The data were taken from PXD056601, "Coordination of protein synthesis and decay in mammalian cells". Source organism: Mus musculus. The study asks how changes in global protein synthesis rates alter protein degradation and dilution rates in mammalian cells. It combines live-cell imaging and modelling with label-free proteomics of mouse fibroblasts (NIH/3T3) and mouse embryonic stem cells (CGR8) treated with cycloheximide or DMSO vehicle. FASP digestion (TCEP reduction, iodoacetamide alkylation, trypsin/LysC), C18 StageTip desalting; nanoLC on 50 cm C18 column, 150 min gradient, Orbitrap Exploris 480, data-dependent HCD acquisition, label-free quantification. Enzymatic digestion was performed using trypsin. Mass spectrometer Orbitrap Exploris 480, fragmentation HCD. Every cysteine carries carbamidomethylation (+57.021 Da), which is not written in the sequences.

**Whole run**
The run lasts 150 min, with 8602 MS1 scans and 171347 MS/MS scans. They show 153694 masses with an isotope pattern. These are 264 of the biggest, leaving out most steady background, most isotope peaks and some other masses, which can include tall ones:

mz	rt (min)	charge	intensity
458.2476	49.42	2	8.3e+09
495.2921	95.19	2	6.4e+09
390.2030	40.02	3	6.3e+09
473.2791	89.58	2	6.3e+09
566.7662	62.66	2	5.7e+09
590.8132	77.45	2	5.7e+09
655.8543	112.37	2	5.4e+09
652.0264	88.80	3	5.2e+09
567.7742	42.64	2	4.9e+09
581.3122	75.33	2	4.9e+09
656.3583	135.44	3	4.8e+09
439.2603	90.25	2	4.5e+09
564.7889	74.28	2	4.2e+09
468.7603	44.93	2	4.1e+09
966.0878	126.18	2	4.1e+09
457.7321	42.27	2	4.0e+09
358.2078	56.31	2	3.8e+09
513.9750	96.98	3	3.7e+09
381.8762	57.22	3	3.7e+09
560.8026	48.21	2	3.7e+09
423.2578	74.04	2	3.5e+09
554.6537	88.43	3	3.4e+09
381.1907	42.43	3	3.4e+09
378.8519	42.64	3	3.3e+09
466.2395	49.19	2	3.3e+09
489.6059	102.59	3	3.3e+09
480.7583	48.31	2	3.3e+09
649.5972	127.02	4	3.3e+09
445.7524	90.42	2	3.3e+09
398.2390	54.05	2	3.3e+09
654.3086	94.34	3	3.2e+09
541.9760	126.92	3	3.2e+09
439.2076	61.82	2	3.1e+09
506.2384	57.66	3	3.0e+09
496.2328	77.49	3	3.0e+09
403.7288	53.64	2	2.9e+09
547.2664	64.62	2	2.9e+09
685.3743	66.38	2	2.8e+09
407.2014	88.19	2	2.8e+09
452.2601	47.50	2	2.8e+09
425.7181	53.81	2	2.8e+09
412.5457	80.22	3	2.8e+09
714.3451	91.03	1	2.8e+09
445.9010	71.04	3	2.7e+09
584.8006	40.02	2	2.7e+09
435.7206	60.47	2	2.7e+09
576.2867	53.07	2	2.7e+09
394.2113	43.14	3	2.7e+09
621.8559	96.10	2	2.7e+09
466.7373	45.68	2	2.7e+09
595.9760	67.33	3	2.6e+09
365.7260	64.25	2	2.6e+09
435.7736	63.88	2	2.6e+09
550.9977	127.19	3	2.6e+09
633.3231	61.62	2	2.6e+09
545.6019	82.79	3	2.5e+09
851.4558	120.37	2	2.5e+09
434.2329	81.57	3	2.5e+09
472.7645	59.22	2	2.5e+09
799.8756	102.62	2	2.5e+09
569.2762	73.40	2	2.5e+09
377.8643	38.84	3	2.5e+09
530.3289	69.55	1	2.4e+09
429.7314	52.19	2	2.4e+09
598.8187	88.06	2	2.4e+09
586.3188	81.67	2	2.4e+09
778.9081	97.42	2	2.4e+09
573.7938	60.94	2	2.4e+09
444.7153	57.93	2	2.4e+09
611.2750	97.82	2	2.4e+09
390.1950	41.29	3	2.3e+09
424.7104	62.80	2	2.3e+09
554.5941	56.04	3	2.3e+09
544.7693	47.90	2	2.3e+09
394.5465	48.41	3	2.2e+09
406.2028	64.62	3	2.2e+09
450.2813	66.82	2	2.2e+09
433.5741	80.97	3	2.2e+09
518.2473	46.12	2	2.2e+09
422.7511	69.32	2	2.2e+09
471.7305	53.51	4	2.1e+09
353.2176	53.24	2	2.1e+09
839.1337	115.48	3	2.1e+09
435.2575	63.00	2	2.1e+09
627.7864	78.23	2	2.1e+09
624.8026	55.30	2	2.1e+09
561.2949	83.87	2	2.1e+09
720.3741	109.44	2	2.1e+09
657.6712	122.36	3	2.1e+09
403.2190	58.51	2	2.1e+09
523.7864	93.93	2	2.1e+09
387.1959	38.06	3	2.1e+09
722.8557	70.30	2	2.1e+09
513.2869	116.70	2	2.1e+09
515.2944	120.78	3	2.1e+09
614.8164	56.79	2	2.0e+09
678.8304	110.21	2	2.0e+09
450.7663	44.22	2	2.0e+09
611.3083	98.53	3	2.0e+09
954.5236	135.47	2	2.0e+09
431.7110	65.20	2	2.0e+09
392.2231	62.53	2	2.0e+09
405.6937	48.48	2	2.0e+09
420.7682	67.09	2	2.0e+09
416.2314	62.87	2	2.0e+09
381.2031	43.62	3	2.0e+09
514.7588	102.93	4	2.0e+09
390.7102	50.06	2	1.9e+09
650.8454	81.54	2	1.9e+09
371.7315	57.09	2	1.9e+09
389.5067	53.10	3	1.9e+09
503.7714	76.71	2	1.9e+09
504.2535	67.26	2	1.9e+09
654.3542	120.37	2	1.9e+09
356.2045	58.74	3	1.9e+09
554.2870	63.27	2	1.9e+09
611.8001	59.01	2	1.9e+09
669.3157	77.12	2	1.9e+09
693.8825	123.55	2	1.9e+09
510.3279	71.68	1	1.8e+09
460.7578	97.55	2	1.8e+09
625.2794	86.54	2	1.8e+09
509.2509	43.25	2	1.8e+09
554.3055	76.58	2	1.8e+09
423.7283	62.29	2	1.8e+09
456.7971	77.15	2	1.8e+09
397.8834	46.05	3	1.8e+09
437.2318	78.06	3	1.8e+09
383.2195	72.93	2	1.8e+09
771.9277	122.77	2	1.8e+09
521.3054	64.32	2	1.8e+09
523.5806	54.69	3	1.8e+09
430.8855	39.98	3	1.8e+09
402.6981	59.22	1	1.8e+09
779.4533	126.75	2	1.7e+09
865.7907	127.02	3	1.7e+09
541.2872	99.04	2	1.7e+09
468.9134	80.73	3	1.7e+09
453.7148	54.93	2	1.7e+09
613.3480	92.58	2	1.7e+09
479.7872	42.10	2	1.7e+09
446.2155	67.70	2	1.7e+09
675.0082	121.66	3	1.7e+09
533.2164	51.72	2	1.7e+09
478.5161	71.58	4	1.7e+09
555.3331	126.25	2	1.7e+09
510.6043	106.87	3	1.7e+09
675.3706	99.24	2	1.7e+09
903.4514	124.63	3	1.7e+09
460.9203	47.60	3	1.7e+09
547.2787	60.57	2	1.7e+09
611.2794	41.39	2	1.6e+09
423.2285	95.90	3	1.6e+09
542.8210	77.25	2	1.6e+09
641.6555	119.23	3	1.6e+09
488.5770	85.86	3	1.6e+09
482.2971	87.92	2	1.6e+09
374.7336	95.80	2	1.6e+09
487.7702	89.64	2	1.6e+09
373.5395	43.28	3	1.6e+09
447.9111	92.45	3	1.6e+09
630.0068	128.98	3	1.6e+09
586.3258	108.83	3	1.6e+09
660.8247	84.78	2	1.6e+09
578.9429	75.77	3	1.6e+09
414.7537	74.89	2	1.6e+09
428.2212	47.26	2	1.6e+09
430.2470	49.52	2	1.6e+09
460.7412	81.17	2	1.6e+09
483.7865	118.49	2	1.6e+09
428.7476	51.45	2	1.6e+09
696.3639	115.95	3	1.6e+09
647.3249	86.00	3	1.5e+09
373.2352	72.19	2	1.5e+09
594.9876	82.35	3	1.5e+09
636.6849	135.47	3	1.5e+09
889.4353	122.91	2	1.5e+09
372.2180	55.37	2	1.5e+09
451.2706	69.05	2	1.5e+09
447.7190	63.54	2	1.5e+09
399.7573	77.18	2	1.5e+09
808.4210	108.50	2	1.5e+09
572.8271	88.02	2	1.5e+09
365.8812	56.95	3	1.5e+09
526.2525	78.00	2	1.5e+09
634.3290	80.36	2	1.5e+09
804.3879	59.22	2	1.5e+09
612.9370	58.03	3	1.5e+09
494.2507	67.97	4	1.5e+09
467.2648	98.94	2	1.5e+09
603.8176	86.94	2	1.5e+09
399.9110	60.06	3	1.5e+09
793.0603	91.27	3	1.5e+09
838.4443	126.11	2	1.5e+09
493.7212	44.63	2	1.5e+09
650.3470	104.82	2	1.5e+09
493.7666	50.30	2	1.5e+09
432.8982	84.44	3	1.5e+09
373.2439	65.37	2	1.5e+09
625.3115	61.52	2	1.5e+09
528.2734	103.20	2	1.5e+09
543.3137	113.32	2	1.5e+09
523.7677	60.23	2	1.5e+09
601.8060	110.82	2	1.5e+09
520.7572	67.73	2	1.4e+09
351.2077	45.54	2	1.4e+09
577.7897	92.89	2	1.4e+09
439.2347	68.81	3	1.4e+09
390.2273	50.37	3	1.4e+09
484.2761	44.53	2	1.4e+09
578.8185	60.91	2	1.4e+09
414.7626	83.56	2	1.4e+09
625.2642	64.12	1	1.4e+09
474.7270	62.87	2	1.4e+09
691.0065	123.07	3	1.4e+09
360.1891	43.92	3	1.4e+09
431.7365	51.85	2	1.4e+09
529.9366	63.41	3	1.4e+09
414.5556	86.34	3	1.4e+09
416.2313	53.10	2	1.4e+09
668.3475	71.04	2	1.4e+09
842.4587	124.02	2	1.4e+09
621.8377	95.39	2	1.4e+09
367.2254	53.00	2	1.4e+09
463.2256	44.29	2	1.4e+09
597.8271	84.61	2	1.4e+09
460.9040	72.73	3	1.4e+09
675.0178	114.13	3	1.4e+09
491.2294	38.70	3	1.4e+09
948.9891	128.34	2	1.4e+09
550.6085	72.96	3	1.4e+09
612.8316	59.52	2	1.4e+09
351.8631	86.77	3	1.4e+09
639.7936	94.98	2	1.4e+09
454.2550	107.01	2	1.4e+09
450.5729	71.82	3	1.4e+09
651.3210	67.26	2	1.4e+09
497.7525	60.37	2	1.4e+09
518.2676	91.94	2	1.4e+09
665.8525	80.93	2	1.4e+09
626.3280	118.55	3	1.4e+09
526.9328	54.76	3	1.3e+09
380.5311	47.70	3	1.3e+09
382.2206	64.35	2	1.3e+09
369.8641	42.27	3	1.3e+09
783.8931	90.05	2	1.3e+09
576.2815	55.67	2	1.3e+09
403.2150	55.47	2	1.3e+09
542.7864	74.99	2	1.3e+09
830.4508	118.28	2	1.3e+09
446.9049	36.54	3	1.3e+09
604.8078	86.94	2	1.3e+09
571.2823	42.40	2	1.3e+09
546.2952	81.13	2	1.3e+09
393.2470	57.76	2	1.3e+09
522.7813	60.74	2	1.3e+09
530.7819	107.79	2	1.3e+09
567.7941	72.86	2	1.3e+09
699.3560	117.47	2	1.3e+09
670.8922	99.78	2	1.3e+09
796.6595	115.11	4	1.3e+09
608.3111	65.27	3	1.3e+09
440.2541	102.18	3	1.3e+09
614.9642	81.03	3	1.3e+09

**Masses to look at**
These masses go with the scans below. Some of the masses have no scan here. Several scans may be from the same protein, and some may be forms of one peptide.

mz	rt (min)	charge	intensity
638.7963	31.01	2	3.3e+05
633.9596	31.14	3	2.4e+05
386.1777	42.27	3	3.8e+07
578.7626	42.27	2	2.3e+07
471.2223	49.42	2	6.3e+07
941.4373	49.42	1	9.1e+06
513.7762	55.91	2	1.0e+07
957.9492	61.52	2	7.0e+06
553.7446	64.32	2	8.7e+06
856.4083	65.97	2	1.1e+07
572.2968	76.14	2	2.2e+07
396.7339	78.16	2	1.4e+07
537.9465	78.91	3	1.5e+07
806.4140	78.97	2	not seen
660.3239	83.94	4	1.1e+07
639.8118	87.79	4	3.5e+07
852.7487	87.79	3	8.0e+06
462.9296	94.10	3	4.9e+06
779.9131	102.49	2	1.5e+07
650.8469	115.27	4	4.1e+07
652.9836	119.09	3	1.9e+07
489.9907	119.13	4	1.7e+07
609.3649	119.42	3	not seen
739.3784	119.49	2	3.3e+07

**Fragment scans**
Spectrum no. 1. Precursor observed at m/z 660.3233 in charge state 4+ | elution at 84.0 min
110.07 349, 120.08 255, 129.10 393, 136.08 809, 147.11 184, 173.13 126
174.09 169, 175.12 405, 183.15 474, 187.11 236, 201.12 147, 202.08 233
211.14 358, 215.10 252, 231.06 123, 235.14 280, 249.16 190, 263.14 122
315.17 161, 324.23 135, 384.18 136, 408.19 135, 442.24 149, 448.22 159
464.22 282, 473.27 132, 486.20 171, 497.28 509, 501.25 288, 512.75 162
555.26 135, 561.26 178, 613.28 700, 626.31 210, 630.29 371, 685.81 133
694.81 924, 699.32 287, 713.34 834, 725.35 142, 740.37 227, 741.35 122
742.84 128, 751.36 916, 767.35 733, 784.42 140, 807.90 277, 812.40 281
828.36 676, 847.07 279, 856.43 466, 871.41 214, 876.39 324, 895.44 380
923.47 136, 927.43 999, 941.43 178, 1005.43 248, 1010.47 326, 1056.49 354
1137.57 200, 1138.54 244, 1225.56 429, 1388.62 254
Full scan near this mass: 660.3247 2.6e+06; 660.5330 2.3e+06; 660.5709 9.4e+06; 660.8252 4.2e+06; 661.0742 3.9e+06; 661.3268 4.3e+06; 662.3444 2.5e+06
Annotated peaks:
- y1, 175.12
- y3, 501.25
- y4, 630.29
- y5, 767.35
- y5++, 384.18
- y6, 895.44
- y6++, 448.22
- y7, 1010.47
- y9, 1225.56
- y9++, 613.28
- y10, 1388.62
- y10++, 694.81
- y11++, 751.36
- y12++, 807.90
- y13++, 856.43
- y20+++, 847.07
- b2, 215.10
- b4, 442.24
- b6, 699.32
- b8, 927.43
- b8++, 464.22
- b9++, 512.75
- b10, 1137.57
- y8-NH3++, 561.26
- y10-H2O++, 685.81
- y11-NH3++, 742.84
- a2, 187.11
- internal-PL-CO, 183.15
- internal-PL, 211.14
- internal-PLL, 324.23
- internal-PCID, 486.20
- imm H, 110.07
- imm Y, 136.08
Proposed peptide: VDARPCIDPLLYSQDKHEYYR (99%)
From: GDP-fucose protein O-fucosyltransferase 2 (Pofut2, Q8VHI3)
Likely co-fragmented peptide: NSLESYAFNM[+15.9949]K, charge 2, m/z 660.30; its peaks: y1 147.11, b2 202.08, b3 315.17, y3 408.19, y4 555.26, y7 876.39, y8 1005.43

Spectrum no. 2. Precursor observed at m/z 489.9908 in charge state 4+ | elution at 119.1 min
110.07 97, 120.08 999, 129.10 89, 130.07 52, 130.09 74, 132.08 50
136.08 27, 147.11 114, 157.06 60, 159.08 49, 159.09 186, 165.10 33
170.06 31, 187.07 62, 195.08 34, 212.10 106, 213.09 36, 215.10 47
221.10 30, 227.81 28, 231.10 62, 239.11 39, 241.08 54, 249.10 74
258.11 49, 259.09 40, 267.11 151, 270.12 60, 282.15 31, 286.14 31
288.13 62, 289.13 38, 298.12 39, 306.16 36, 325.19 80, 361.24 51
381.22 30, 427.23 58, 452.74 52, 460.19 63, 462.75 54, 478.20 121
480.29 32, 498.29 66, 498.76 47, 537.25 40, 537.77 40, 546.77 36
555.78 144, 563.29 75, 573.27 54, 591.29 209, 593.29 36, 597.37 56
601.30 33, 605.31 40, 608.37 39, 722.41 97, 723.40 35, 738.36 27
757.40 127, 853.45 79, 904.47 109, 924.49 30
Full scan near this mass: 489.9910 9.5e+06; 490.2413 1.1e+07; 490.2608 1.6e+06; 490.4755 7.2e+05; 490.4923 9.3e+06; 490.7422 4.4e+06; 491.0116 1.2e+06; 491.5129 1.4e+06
Annotated peaks:
- y1, 147.11
- y3, 361.24
- y5, 597.37
- y6, 757.40
- y7, 904.47
- y7++, 452.74
- b2, 267.11
- b4, 478.20
- b5, 591.29
- b6, 738.36
- y1-H2O, 129.10
- y1-NH3, 130.09
- y4-H2O, 480.29
- y9-H2O++, 601.30
- b2-H2O, 249.10
- b4-H2O, 460.19
- b5-H2O, 573.27
- a2, 239.11
- a5, 563.29
- internal-PN, 212.10
- internal-PNL, 325.19
- imm H, 110.07
- imm F, 120.08
- imm W, 159.09
Proposed peptide: EHPNLFEWFCVHTLK (99%)
From: Protein disulfide isomerase Creld2 (Creld2, Q9CYA0)

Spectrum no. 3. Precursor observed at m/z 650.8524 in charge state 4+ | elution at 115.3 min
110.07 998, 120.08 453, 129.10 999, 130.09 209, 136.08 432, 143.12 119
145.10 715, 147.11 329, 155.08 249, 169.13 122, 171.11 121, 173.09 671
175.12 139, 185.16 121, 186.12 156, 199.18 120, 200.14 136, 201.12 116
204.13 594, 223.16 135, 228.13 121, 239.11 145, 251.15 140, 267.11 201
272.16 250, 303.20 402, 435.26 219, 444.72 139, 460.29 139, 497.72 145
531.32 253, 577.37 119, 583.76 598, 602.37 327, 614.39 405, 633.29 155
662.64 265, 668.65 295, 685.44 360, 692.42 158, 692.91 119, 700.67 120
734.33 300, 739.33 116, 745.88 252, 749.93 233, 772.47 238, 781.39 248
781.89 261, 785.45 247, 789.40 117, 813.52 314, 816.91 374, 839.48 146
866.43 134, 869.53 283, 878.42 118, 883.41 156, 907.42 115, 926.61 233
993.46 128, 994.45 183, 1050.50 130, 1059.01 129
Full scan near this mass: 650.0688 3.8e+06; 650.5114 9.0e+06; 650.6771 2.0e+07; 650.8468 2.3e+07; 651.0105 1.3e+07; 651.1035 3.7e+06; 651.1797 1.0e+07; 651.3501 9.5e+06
Annotated peaks:
- y1, 175.12
- y4, 460.29
- y5, 531.32
- y6, 602.37
- y8, 772.47
- y9, 869.53
- y9++, 435.26
- b2, 267.11
- b13++, 745.88
- b14++, 781.39
- b15++, 816.91
- b16++, 866.43
- a2, 239.11
- imm H, 110.07
- imm Y, 136.08
- b14++ 13C, 781.89
Proposed peptide: HEVGYVLGQLQHEAAVPGLAATLAR (90%)
From: Deoxyhypusine hydroxylase (Dohh, Q99LN9)

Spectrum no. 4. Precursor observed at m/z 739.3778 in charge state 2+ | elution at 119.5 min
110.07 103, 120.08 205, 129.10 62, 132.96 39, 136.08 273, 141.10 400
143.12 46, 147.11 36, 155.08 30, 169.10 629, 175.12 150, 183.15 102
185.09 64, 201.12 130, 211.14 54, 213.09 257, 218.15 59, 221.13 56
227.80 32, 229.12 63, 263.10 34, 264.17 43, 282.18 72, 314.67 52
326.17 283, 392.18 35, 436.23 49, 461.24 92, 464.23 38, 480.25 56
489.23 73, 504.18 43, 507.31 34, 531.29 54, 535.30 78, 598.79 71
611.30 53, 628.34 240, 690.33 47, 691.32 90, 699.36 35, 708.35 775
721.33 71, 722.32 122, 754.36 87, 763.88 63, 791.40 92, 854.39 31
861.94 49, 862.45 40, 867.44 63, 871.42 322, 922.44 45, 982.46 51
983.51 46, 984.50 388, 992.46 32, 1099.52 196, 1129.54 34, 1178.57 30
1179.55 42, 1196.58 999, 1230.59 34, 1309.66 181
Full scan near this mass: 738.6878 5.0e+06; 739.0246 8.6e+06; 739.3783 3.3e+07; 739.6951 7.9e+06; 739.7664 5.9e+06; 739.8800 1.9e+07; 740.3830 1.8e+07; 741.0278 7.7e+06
Annotated peaks: no ion series assigned
Proposed peptide: no confident match
Several fragments fit a peptide of similar m/z: DLYANTVLSGGTTMYPGIADR, charge 3, m/z 739.03; its peaks: y1 175.12, b2 229.12, b3 392.18, y5 531.29, y6 628.34, y7 791.40, y8 922.44

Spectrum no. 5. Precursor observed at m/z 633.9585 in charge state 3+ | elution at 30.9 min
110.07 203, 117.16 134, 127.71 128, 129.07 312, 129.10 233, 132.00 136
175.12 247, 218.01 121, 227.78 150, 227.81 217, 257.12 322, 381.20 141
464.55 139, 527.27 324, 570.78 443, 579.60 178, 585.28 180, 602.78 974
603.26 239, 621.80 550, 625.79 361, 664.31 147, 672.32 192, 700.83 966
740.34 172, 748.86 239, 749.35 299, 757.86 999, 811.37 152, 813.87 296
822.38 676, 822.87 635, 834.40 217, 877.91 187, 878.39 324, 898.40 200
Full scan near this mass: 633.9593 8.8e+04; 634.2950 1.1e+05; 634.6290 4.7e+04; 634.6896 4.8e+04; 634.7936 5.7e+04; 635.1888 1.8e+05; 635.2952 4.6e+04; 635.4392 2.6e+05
Annotated peaks:
- y1, 175.12
- y5, 527.27
- y12++, 621.80
- y13++, 672.32
- y14++, 700.83
- y15++, 757.86
- y16++, 822.38
- b2, 129.07
- b3, 257.12
- y15-NH3++, 749.35
- y16-NH3++, 813.87
- imm H, 110.07
Proposed peptide: GAQENGTGQATSRN[+0.9840]GHSAR (85%); or none of these (15%)
From: Hematopoietic progenitor cell antigen CD34 (Cd34, Q64314)

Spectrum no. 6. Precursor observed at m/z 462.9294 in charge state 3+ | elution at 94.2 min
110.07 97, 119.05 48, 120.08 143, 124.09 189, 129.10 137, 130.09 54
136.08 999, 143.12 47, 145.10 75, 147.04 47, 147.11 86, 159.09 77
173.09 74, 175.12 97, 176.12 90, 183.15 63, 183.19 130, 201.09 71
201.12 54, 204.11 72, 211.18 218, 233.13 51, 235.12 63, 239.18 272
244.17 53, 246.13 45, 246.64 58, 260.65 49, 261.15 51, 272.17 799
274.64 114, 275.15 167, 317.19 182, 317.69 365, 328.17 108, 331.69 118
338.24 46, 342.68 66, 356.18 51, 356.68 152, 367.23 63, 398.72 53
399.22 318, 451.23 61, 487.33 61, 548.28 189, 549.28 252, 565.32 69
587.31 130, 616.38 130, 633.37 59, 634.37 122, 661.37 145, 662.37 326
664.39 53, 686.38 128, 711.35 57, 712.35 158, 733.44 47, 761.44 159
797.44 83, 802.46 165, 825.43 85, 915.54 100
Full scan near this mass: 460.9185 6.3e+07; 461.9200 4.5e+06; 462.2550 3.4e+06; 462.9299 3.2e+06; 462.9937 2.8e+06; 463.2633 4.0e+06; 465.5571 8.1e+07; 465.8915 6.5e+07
Annotated peaks:
- y1, 147.11
- y4, 487.33
- y5, 616.38
- y6, 802.46
- y7, 915.54
- b2, 173.09
- y1-H2O, 129.10
- y1-NH3, 130.09
- a2, 145.10
- imm W, 159.09
Proposed peptide: ATEAVLWEALRK (90%)
From: Melanoma-associated antigen D1 (Maged1, Q9QYH6)

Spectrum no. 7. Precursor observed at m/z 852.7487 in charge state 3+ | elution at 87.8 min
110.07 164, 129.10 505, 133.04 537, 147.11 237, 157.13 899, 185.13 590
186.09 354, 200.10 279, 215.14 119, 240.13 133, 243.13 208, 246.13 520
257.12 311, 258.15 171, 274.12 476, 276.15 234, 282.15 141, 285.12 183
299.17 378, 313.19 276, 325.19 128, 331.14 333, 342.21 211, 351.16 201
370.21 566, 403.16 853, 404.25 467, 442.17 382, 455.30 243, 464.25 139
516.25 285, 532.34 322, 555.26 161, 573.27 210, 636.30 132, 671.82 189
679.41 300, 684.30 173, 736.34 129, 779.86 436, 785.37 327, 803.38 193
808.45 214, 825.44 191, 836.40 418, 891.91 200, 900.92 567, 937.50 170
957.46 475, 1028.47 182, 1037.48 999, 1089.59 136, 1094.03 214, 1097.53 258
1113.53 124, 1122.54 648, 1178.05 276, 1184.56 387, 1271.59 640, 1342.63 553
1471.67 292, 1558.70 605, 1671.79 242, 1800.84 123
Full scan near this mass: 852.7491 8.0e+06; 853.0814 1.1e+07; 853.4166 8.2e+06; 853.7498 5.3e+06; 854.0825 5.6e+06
Annotated peaks:
- y1, 147.11
- y2, 276.15
- y3, 404.25
- y4, 532.34
- y5, 679.41
- y6, 808.45
- y7, 937.50
- y8, 1097.53
- y9, 1184.56
- y10, 1271.59
- y10++, 636.30
- y11, 1342.63
- y11++, 671.82
- y12, 1471.67
- y12++, 736.34
- y13, 1558.70
- y13++, 779.86
- y14, 1671.79
- y14++, 836.40
- y15, 1800.84
- y15++, 900.92
- y16++, 957.46
- y17++, 1037.48
- y18++, 1094.03
- y19++, 1122.54
- b2, 185.13
- b3, 313.19
- b4, 370.21
- y1-H2O, 129.10
- y2-H2O, 258.15
- y15-H2O++, 891.91
- y17-H2O++, 1028.47
- y19-H2O++, 1113.53
- y20-NH3++, 1178.05
- a2, 157.13
- a4, 342.21
- internal-QG, 186.09
- internal-AQ, 200.10
- internal-LE-CO, 215.14
- internal-LE, 243.13
- internal-IC-CO, 246.13
- internal-AQG, 257.12
- internal-IC, 274.12
- internal-QGI, 299.17
- internal-GIC, 331.14
- internal-CLE, 403.16
- internal-ICLE, 516.25
- imm C(cam), 133.04
Proposed peptide: LAQGICLELSEASSCEEFKKEK (99%)
From: Hematopoietic progenitor cell antigen CD34 (Cd34, Q64314)

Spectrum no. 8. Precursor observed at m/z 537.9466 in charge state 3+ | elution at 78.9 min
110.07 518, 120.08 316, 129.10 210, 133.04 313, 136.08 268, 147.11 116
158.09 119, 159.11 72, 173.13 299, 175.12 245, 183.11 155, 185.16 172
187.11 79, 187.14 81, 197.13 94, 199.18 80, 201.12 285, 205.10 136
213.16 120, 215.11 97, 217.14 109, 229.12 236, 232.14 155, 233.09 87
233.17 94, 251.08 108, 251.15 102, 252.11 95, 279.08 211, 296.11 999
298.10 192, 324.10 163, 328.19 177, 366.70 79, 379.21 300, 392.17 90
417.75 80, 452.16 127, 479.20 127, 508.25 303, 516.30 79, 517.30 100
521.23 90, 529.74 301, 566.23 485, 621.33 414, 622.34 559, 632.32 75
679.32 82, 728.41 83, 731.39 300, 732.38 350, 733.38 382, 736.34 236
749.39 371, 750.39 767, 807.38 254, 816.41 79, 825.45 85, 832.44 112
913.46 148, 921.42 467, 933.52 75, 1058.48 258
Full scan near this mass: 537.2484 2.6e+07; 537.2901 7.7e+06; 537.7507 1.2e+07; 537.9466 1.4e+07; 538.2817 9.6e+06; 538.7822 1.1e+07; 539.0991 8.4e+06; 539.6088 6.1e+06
Annotated peaks:
- y1, 175.12
- y2, 232.14
- y3, 392.17
- y4, 479.20
- y5, 566.23
- y6, 679.32
- y7, 736.34
- y8, 807.38
- y9, 921.42
- y10, 1058.48
- y10++, 529.74
- b2, 229.12
- b3, 328.19
- b9, 933.52
- y1-NH3, 158.09
- y10-NH3++, 521.23
- a2, 201.12
- imm H, 110.07
- imm C(cam), 133.04
Proposed peptide: LDVLIHNAGISSCGR (99%)
From: Dehydrogenase/reductase SDR family member 13 (Dhrs13, Q5SS80)
Likely co-fragmented peptide: CYQLEFGR, charge 2, m/z 536.75; its peaks: b2 324.10, y3 379.21, b3 452.16, y4 508.25, y5 621.33, y6 749.39

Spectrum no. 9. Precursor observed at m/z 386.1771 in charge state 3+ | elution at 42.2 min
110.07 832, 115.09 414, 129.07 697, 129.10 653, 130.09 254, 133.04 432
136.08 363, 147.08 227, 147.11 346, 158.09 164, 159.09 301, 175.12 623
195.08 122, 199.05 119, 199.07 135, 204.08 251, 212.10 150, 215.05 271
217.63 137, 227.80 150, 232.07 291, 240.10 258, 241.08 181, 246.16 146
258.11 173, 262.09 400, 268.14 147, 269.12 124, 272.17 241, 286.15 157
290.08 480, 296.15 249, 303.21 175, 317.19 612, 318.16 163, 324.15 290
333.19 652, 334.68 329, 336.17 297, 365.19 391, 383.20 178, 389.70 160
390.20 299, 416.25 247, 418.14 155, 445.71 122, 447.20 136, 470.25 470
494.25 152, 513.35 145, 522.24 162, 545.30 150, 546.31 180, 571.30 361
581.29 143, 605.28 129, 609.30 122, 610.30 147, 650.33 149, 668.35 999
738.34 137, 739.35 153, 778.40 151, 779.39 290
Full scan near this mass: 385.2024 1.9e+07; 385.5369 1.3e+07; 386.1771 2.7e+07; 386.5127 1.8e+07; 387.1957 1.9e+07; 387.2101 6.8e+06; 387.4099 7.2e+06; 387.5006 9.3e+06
Annotated peaks:
- y1, 147.11
- y2, 333.19
- y3, 470.25
- y4, 571.30
- y4++, 286.15
- y5, 668.35
- y5++, 334.68
- b2, 232.07
- y1-H2O, 129.10
- y1-NH3, 130.09
- y5-H2O, 650.33
- y6-H2O, 778.40
- y6-NH3, 779.39
- y6-H2O++, 389.70
- y6-NH3++, 390.20
- a2, 204.08
- internal-PTH-H2O, 318.16
- internal-PTH, 336.17
- internal-CEQ, 418.14
- internal-PTHW, 522.24
- imm H, 110.07
- imm C(cam), 133.04
- imm W, 159.09
Proposed peptide: ACEQPTHWK (99%)
From: GDP-fucose protein O-fucosyltransferase 2 (Pofut2, Q8VHI3)

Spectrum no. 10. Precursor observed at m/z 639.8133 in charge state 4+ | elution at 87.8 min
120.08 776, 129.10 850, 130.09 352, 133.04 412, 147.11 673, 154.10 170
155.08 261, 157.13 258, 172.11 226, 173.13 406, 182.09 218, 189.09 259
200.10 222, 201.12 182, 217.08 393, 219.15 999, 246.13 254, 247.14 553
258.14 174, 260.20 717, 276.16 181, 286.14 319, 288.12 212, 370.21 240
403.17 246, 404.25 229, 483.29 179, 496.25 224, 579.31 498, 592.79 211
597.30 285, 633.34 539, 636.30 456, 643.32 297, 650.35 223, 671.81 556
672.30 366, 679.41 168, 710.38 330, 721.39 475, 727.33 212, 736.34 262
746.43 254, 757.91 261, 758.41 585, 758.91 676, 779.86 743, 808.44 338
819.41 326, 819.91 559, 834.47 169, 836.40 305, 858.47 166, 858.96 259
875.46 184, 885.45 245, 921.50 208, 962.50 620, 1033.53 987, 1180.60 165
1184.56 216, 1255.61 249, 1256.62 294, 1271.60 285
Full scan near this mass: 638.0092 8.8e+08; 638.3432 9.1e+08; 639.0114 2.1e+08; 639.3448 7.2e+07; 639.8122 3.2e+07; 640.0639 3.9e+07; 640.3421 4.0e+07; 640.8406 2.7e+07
The same neutral mass as scan 7, at another charge and at about the same time. Shared peaks include scan 7's y6, y9, y10, y10++, y11++, y12++, y13++ and y14++.
Annotated peaks:
- y1, 147.11
- y2, 276.16
- y3, 404.25
- y5, 679.41
- y6, 808.44
- y9, 1184.56
- y9++, 592.79
- y10, 1271.60
- y10++, 636.30
- y11++, 671.81
- y12++, 736.34
- y13++, 779.86
- y14++, 836.40
- b4, 370.21
- b5, 483.29
- b6, 643.32
- b8, 885.45
- y1-H2O, 129.10
- y1-NH3, 130.09
- y2-H2O, 258.14
- y12-H2O++, 727.33
- a2, 157.13
- internal-SEA, 288.12
- internal-CLE, 403.17
- imm F, 120.08
- imm C(cam), 133.04
Proposed peptide: LAQGICLELSEASSCEEFKKEK (99%)
From: Hematopoietic progenitor cell antigen CD34 (Cd34, Q64314)
Likely co-fragmented peptide: VFASEMNAGIIK, charge 2, m/z 640.34; its peaks: b2 247.14, y2 260.20, y8 875.46, y9 962.50, y10 1033.53, y11 1180.60

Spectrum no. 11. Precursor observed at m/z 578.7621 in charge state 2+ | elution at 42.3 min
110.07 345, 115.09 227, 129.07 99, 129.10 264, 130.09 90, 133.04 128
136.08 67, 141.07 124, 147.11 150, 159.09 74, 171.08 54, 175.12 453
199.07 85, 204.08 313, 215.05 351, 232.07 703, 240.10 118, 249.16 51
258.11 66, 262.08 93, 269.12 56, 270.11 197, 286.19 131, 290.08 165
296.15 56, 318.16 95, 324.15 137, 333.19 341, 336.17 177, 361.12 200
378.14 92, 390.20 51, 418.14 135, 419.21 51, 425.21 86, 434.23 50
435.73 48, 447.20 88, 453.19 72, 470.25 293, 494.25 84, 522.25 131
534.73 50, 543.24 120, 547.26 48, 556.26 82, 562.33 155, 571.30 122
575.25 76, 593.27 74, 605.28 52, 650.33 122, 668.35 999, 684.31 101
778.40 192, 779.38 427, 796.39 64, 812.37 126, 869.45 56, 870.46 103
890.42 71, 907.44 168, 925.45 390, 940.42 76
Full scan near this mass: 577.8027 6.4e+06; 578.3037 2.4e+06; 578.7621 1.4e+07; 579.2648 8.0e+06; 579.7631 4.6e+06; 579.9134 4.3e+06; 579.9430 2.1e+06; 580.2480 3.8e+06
Same neutral mass as scan 9, at another charge and at about the same time. Shared peaks include scan 9's b2, y1, y2, y3, y4 and y5.
Annotated peaks:
- y1, 147.11
- y2, 333.19
- y3, 470.25
- y4, 571.30
- y5, 668.35
- y7, 925.45
- y8++, 543.24
- b2, 232.07
- b3, 361.12
- y1-H2O, 129.10
- y1-NH3, 130.09
- y5-H2O, 650.33
- y6-H2O, 778.40
- y6-NH3, 779.38
- y6-NH3++, 390.20
- y7-H2O, 907.44
- y8-NH3++, 534.73
- a2, 204.08
- internal-EQ-H2O, 240.10
- internal-EQ, 258.11
- internal-CE-CO, 262.08
- internal-CE, 290.08
- internal-HW-CO, 296.15
- internal-PTH-H2O, 318.16
- internal-HW, 324.15
- internal-PTH, 336.17
- internal-CEQ, 418.14
- internal-PTHW, 522.25
- imm H, 110.07
- imm C(cam), 133.04
- imm W, 159.09
Proposed peptide: ACEQPTHWK (99%)
From: GDP-fucose protein O-fucosyltransferase 2 (Pofut2, Q8VHI3)

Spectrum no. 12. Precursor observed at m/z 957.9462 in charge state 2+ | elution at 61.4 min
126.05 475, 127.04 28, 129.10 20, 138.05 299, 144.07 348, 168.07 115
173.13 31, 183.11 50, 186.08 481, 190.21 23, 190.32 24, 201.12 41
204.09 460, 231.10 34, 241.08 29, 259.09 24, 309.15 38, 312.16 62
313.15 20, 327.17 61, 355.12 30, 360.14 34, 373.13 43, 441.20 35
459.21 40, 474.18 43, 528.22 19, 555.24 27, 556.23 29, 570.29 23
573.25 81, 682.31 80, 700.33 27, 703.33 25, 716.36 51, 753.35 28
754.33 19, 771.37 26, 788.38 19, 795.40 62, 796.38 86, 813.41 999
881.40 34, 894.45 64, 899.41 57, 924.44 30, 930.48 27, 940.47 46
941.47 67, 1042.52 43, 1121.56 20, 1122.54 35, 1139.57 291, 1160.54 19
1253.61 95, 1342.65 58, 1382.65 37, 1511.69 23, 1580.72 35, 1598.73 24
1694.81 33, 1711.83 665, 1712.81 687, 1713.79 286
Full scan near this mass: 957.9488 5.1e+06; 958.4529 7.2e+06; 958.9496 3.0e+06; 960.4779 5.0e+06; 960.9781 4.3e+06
Annotated peaks:
- y6, 716.36
- y7, 813.41
- y8, 941.47
- y9, 1042.52
- y10, 1139.57
- y10++, 570.29
- y11, 1253.61
- y12, 1382.65
- y13, 1511.69
- b2, 201.12
- b4, 459.21
- b5, 573.25
- b8, 899.41
- b14, 1580.72
- y7-H2O, 795.40
- y7-NH3, 796.38
- y8-NH3, 924.44
- y10-H2O, 1121.56
- y10-NH3, 1122.54
- b2-H2O, 183.11
- b3-H2O, 312.16
- b4-H2O, 441.20
- b5-H2O, 555.24
- b5-NH3, 556.23
- b7-H2O, 753.35
- b7-NH3, 754.33
- b8-H2O, 881.40
- a2, 173.13
- oxonium HexNAc fragment, 138.05
- oxonium HexNAc fragment, 144.07
- oxonium HexNAc-2H2O, 168.07
- oxonium HexNAc-H2O, 186.08
- oxonium HexNAc, 204.09
- Y0, 1711.83
- internal-TE, 231.10
- internal-EE-H2O, 241.08
- internal-EE, 259.09
- internal-PTQ-H2O, 309.15
- internal-PTQ, 327.17
- internal-EEN-H2O, 355.12
- internal-TEE, 360.14
- internal-EEN, 373.13
- internal-TEEN, 474.18
- internal-PPSRED, 682.31
Proposed peptide: VTEENPTQPPSREDL + O-linked sugar of composition HexNAc1 (+203.079 Da) (site open) (90%)
From: Protein disulfide isomerase Creld2 (Creld2, Q9CYA0)

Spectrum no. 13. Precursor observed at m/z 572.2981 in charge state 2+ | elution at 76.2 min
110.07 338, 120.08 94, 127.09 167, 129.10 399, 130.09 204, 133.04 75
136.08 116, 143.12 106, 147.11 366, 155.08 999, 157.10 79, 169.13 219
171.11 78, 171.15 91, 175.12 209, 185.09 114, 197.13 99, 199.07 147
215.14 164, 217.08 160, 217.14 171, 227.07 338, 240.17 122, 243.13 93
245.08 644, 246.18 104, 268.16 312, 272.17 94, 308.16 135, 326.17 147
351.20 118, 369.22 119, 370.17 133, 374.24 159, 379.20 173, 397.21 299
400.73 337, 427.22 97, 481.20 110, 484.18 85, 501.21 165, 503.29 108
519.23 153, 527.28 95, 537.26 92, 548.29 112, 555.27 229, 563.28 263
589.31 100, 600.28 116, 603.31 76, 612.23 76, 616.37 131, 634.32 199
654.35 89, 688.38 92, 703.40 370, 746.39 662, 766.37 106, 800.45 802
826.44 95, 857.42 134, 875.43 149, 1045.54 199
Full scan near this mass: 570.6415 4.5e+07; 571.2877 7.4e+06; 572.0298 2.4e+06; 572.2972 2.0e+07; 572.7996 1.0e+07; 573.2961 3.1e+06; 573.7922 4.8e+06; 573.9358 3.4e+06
Annotated peaks:
- y1, 147.11
- y2, 246.18
- y4, 374.24
- y5, 503.29
- y7, 703.40
- y8, 800.45
- y8++, 400.73
- b2, 245.08
- y1-H2O, 129.10
- y1-NH3, 130.09
- b2-H2O, 227.07
- a2, 217.08
- internal-PSLE, 427.22
- internal-PSLEGA, 555.27
Proposed peptide: EDVPSLEGAVK (99%)
From: GDP-fucose protein O-fucosyltransferase 2 (Pofut2, Q8VHI3)

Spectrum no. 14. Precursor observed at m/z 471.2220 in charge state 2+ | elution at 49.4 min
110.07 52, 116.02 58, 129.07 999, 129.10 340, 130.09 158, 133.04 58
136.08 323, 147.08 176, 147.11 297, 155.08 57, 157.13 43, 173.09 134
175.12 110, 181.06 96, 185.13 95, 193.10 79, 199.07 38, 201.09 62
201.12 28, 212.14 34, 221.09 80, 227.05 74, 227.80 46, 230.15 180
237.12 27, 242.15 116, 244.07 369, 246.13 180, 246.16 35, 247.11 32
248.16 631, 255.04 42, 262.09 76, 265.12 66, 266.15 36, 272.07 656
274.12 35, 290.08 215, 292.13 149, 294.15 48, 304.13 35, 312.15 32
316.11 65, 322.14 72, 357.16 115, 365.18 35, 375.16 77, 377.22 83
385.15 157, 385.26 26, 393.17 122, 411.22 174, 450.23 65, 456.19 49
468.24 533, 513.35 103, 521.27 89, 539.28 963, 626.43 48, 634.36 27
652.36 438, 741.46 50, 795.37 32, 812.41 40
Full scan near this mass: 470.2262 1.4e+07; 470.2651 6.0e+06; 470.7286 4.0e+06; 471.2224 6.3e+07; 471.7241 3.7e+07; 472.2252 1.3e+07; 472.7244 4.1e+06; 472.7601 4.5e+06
Annotated peaks:
- y1, 147.11
- y2, 248.16
- y3, 411.22
- y4, 468.24
- y5, 539.28
- y6, 652.36
- b2, 290.08
- y1-H2O, 129.10
- y1-NH3, 130.09
- y2-H2O, 230.15
- y4-H2O, 450.23
- y5-H2O, 521.27
- y6-H2O, 634.36
- y7-NH3, 795.37
- b2-H2O, 272.07
- b3-H2O, 385.15
- b4-H2O, 456.19
- a2, 262.09
- internal-AG, 129.07
- internal-IA-CO, 157.13
- internal-IA, 185.13
- internal-GY-CO, 193.10
- internal-GY, 221.09
- internal-YT-CO, 237.12
- internal-IAG, 242.15
- internal-CI-CO, 246.13
- internal-YT-H2O, 247.11
- internal-YT, 265.12
- internal-CI, 274.12
- internal-AGY, 292.13
- internal-GYT-H2O, 304.13
- internal-GYT, 322.14
- imm C(cam), 133.04
- imm Y, 136.08
Proposed peptide: ECIAGYTK (99%)
From: Protein disulfide isomerase Creld2 (Creld2, Q9CYA0)

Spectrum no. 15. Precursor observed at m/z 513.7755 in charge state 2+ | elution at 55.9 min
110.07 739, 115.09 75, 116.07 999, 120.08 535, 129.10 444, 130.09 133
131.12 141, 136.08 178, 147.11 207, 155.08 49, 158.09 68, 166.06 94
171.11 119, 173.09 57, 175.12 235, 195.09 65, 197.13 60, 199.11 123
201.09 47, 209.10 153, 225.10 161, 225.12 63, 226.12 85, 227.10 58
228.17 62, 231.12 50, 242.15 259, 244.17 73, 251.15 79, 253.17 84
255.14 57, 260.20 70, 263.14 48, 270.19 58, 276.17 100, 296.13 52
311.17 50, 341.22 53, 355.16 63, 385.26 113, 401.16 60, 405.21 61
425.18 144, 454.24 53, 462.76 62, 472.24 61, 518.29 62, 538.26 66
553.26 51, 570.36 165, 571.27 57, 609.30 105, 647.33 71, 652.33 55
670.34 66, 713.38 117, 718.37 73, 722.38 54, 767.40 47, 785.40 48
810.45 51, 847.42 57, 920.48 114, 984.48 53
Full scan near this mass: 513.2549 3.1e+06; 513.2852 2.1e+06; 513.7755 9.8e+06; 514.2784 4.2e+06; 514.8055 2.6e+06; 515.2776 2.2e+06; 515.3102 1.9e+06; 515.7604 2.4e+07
Annotated peaks:
- y1, 116.07
- y7, 785.40
- b2, 242.15
- b3, 341.22
- b6, 713.38
- b7, 810.45
- y2-H2O, 199.11
- y7-H2O, 767.40
- b2-NH3, 225.12
- internal-VKDE, 472.24
Proposed peptide: IQVKDEPTP (99%)
From: Dehydrogenase/reductase SDR family member 13 (Dhrs13, Q5SS80)

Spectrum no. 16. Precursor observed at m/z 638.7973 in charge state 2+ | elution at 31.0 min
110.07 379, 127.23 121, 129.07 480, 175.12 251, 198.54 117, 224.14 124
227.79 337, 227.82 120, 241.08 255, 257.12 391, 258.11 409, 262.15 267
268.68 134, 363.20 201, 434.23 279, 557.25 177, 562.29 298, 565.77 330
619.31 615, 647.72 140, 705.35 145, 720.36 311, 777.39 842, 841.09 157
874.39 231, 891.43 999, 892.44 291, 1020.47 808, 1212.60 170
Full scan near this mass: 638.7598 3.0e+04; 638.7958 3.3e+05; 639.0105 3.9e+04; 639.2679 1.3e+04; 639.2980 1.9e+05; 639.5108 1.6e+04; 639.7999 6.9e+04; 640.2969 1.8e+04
Against scan 5, this peptide measures about 623.27 Da lighter. Shared peaks include that scan's b2, b3 and y1.
Annotated peaks:
- y1, 175.12
- y2, 262.15
- y3, 363.20
- y4, 434.23
- y5, 562.29
- y6, 619.31
- y7, 720.36
- y8, 777.39
- y9, 891.43
- y10, 1020.47
- b2, 129.07
- b3, 257.12
- y11-H2O++, 565.77
- internal-QE, 258.11
Proposed peptide: GAQENGTGQATSR (99%)
From: Hematopoietic progenitor cell antigen CD34 (Cd34, Q64314)

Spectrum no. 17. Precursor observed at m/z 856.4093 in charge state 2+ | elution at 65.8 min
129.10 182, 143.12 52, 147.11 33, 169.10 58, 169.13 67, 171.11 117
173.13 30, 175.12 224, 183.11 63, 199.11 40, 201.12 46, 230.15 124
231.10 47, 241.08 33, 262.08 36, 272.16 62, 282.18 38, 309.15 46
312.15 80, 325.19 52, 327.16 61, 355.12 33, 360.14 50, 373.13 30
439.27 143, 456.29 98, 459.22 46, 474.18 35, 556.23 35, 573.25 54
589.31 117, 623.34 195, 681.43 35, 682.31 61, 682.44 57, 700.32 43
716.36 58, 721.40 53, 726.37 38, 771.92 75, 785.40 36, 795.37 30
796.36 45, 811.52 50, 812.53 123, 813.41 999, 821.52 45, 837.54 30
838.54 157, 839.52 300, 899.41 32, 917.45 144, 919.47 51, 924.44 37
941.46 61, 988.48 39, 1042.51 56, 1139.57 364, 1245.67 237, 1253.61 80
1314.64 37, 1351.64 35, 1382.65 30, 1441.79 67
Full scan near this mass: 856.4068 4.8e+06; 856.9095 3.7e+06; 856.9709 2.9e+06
Annotated peaks:
- y6, 716.36
- y7, 813.41
- y8, 941.46
- y9, 1042.51
- y10, 1139.57
- y11, 1253.61
- y12, 1382.65
- b2, 201.12
- b5, 573.25
- b8, 899.41
- y8-NH3, 924.44
- b2-H2O, 183.11
- b3-H2O, 312.15
- b5-NH3, 556.23
- a2, 173.13
- internal-PTQ-H2O, 309.15
- internal-PTQ, 327.16
- internal-EEN-H2O, 355.12
- internal-TEE, 360.14
- internal-EEN, 373.13
- internal-TEEN, 474.18
- internal-PPSRED, 682.31
Proposed peptide: VTEENPTQPPSREDL (99%)
From: Protein disulfide isomerase Creld2 (Creld2, Q9CYA0)
Likely co-fragmented peptide: AVTPVPTKTEEVSNLK, charge 2, m/z 856.97; its peaks: y1 147.11, b2 171.11, b3 272.16, y8 919.47, y11 1245.67, y13 1441.79

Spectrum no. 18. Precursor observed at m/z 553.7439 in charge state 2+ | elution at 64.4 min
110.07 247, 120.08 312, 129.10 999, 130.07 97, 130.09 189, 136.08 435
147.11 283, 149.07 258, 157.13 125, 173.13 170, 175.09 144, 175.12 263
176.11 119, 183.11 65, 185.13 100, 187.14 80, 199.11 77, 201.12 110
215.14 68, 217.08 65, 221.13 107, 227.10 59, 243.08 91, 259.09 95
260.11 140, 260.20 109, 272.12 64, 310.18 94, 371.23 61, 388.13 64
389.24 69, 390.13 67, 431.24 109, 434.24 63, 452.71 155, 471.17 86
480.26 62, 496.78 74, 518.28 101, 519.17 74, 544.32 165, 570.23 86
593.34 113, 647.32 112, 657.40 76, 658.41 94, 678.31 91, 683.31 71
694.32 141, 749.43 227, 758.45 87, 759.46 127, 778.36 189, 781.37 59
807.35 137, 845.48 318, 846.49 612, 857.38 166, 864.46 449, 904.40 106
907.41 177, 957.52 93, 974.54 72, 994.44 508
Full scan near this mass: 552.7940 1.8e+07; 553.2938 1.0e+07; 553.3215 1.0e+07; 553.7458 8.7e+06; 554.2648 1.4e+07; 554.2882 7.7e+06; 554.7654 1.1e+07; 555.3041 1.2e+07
Annotated peaks:
- y1, 147.11
- y3, 434.24
- y5, 678.31
- y6, 807.35
- y7, 904.40
- y7++, 452.71
- y1-H2O, 129.10
- y1-NH3, 130.09
- a2, 175.09
Proposed peptide: MAPEEDWTK (90%)
From: GDP-fucose protein O-fucosyltransferase 2 (Pofut2, Q8VHI3)
Likely co-fragmented peptide: ISEMEEELK, charge 2, m/z 554.26; its peaks: b2 201.12, y2 260.20, y3 389.24, y4 518.28, y5 647.32, y6 778.36, y7 907.41, y8 994.44

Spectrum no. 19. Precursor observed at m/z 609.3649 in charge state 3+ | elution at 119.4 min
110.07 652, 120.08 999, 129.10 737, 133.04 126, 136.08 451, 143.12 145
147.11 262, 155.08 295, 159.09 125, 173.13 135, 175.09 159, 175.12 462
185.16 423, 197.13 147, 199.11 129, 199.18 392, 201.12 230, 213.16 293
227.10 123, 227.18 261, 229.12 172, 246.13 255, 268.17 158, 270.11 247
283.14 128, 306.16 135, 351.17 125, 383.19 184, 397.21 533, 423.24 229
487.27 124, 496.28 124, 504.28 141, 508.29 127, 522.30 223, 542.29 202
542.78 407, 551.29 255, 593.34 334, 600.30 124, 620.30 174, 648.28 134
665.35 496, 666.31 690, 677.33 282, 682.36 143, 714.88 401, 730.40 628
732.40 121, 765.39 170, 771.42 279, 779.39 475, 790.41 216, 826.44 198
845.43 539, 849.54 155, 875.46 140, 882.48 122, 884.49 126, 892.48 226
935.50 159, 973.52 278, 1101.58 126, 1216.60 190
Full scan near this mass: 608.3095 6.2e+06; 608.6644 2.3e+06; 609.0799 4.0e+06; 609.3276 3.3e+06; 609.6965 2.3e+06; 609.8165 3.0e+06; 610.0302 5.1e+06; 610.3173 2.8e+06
Annotated peaks: no ion series assigned
Proposed peptide: no reliable match

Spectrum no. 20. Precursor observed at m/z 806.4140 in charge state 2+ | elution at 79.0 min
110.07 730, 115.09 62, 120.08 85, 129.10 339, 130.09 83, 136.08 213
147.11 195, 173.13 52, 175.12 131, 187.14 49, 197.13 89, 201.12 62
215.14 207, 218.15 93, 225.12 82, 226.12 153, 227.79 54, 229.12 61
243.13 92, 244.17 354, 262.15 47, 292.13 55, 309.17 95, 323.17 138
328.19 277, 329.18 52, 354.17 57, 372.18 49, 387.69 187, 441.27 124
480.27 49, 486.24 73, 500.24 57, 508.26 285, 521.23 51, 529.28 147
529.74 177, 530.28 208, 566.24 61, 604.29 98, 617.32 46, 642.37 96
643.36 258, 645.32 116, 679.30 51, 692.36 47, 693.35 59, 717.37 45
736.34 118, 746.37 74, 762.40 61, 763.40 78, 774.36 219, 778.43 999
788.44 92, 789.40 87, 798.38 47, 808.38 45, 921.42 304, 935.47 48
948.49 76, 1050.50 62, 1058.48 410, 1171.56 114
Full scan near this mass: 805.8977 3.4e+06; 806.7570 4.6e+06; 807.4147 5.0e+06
The same neutral mass as scan 8, at another charge and at about the same time. The peaks in common include that scan's b2, b3, y1, y5, y7, y9, y10 and y10++.
Annotated peaks:
- y1, 175.12
- y5, 566.24
- y7, 736.34
- y9, 921.42
- y10, 1058.48
- y10++, 529.74
- y11, 1171.56
- y13++, 692.36
- b2, 229.12
- b3, 328.19
- b4, 441.27
- y10-NH3++, 521.23
- a2, 201.12
- internal-AGIS, 329.18
- imm H, 110.07
Proposed peptide: LDVLIHNAGISSCGR (99%)
From: Dehydrogenase/reductase SDR family member 13 (Dhrs13, Q5SS80)

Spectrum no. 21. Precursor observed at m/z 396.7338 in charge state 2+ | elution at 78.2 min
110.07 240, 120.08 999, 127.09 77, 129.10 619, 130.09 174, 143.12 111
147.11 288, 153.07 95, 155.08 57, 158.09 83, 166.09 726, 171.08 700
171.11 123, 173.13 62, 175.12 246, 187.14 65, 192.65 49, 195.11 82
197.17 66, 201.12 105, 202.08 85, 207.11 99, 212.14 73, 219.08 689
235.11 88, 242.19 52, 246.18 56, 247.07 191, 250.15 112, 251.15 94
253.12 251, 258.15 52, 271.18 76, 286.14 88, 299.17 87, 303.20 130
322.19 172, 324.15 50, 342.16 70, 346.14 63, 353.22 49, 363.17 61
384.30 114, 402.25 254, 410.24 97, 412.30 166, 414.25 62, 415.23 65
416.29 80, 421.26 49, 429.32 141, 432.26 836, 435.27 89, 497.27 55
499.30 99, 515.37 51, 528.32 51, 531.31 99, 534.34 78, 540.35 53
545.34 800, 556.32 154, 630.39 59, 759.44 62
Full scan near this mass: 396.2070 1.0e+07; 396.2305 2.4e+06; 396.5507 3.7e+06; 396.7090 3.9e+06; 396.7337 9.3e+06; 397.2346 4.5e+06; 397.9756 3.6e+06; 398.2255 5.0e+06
Annotated peaks:
- y1, 166.09
- y2, 253.12
- b2, 242.19
- b4, 412.30
- b5, 540.35
- y2-H2O, 235.11
- y3-H2O, 363.17
- a4, 384.30
- internal-GIQ, 299.17
- imm F, 120.08
Proposed peptide: KLGIQSF (90%)
From: Hematopoietic progenitor cell antigen CD34 (Cd34, Q64314)

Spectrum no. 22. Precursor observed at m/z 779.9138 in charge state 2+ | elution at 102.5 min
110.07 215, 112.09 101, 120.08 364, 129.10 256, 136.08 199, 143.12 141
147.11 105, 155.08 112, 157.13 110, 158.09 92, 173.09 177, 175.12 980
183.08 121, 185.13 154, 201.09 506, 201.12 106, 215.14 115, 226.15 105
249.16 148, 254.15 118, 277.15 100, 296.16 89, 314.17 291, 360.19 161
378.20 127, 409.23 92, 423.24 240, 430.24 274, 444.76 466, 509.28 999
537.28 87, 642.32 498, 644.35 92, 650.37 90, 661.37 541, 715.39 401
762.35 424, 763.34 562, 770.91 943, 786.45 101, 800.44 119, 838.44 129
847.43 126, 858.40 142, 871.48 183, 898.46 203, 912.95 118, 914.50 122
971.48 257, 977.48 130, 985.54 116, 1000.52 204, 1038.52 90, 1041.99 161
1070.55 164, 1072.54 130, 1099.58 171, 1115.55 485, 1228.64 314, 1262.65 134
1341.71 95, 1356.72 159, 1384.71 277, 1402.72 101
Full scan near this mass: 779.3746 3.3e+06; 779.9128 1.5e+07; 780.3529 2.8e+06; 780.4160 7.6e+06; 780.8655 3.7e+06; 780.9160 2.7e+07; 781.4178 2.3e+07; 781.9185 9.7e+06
Annotated peaks:
- y1, 175.12
- y5, 661.37
- y7++, 444.76
- y8++, 509.28
- y12++, 715.39
- b2, 201.09
- b3, 314.17
- b8, 898.46
- b12, 1384.71
- y1-NH3, 158.09
- y6-NH3, 800.44
- y7-NH3, 871.48
- y8-NH3, 1000.52
- y9-NH3, 1115.55
- y10-NH3, 1228.64
- y11-NH3, 1341.71
- b2-H2O, 183.08
- b3-H2O, 296.16
- a2, 173.09
- a12, 1356.72
- precursor-H2O++, 770.91
- internal-AL-CO, 157.13
- internal-AL, 185.13
- imm R-NH3, 112.09
- imm F, 120.08
Proposed peptide: EALLDEARPLFER (99%)
From: Deoxyhypusine hydroxylase (Dohh, Q99LN9)

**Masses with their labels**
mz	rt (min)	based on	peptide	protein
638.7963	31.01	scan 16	GAQENGTGQATSR	Cd34
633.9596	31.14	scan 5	GAQENGTGQATSRN[+0.9840]GHSAR	Cd34
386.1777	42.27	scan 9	ACEQPTHWK	Pofut2
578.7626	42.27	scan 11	ACEQPTHWK	Pofut2
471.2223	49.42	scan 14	ECIAGYTK	Creld2
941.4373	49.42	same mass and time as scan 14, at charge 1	ECIAGYTK	Creld2
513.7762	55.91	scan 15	IQVKDEPTP	Dhrs13
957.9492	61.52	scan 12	VTEENPTQPPSREDL, carrying O-linked sugar of composition HexNAc1 (+203.079 Da) at an undetermined site	Creld2
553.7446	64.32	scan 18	MAPEEDWTK	Pofut2
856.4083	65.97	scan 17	VTEENPTQPPSREDL	Creld2
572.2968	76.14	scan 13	EDVPSLEGAVK	Pofut2
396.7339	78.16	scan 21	KLGIQSF	Cd34
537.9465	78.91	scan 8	LDVLIHNAGISSCGR	Dhrs13
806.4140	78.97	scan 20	LDVLIHNAGISSCGR	Dhrs13
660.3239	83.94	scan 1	VDARPCIDPLLYSQDKHEYYR	Pofut2
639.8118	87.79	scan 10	LAQGICLELSEASSCEEFKKEK	Cd34
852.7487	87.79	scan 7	LAQGICLELSEASSCEEFKKEK	Cd34
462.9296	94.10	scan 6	ATEAVLWEALRK	Maged1
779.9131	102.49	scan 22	EALLDEARPLFER	Dohh
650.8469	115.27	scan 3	HEVGYVLGQLQHEAAVPGLAATLAR	Dohh
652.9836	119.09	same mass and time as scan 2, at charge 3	EHPNLFEWFCVHTLK	Creld2
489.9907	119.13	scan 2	EHPNLFEWFCVHTLK	Creld2
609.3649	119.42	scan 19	not assigned	-
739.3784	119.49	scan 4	not assigned	-

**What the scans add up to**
- Scans 1, 9, 11, 13 and 18: 4 peptides of GDP-fucose protein O-fucosyltransferase 2 (Pofut2, Q8VHI3). These scans cover residues 156-176, 267-275, 304-314 and 418-426 of its 429 residues.
- Scans 2, 12, 14 and 17: 3 peptides of Protein disulfide isomerase Creld2 (Creld2, Q9CYA0). These scans cover residues 109-123, 274-281 and 336-350 of its 350 residues.
- Scans 3 and 22: 2 peptides of Deoxyhypusine hydroxylase (Dohh, Q99LN9). These scans cover residues 164-176 and 208-232 of its 302 residues.
- Scans 5, 7, 10, 16 and 21: 4 peptides of Hematopoietic progenitor cell antigen CD34 (Cd34, Q64314). These scans cover residues 182-203, 266-272 and 355-373 of its 382 residues.
- Scans 8, 15 and 20: 2 peptides of Dehydrogenase/reductase SDR family member 13 (Dhrs13, Q5SS80). These scans cover residues 116-130 and 368-376 of its 376 residues.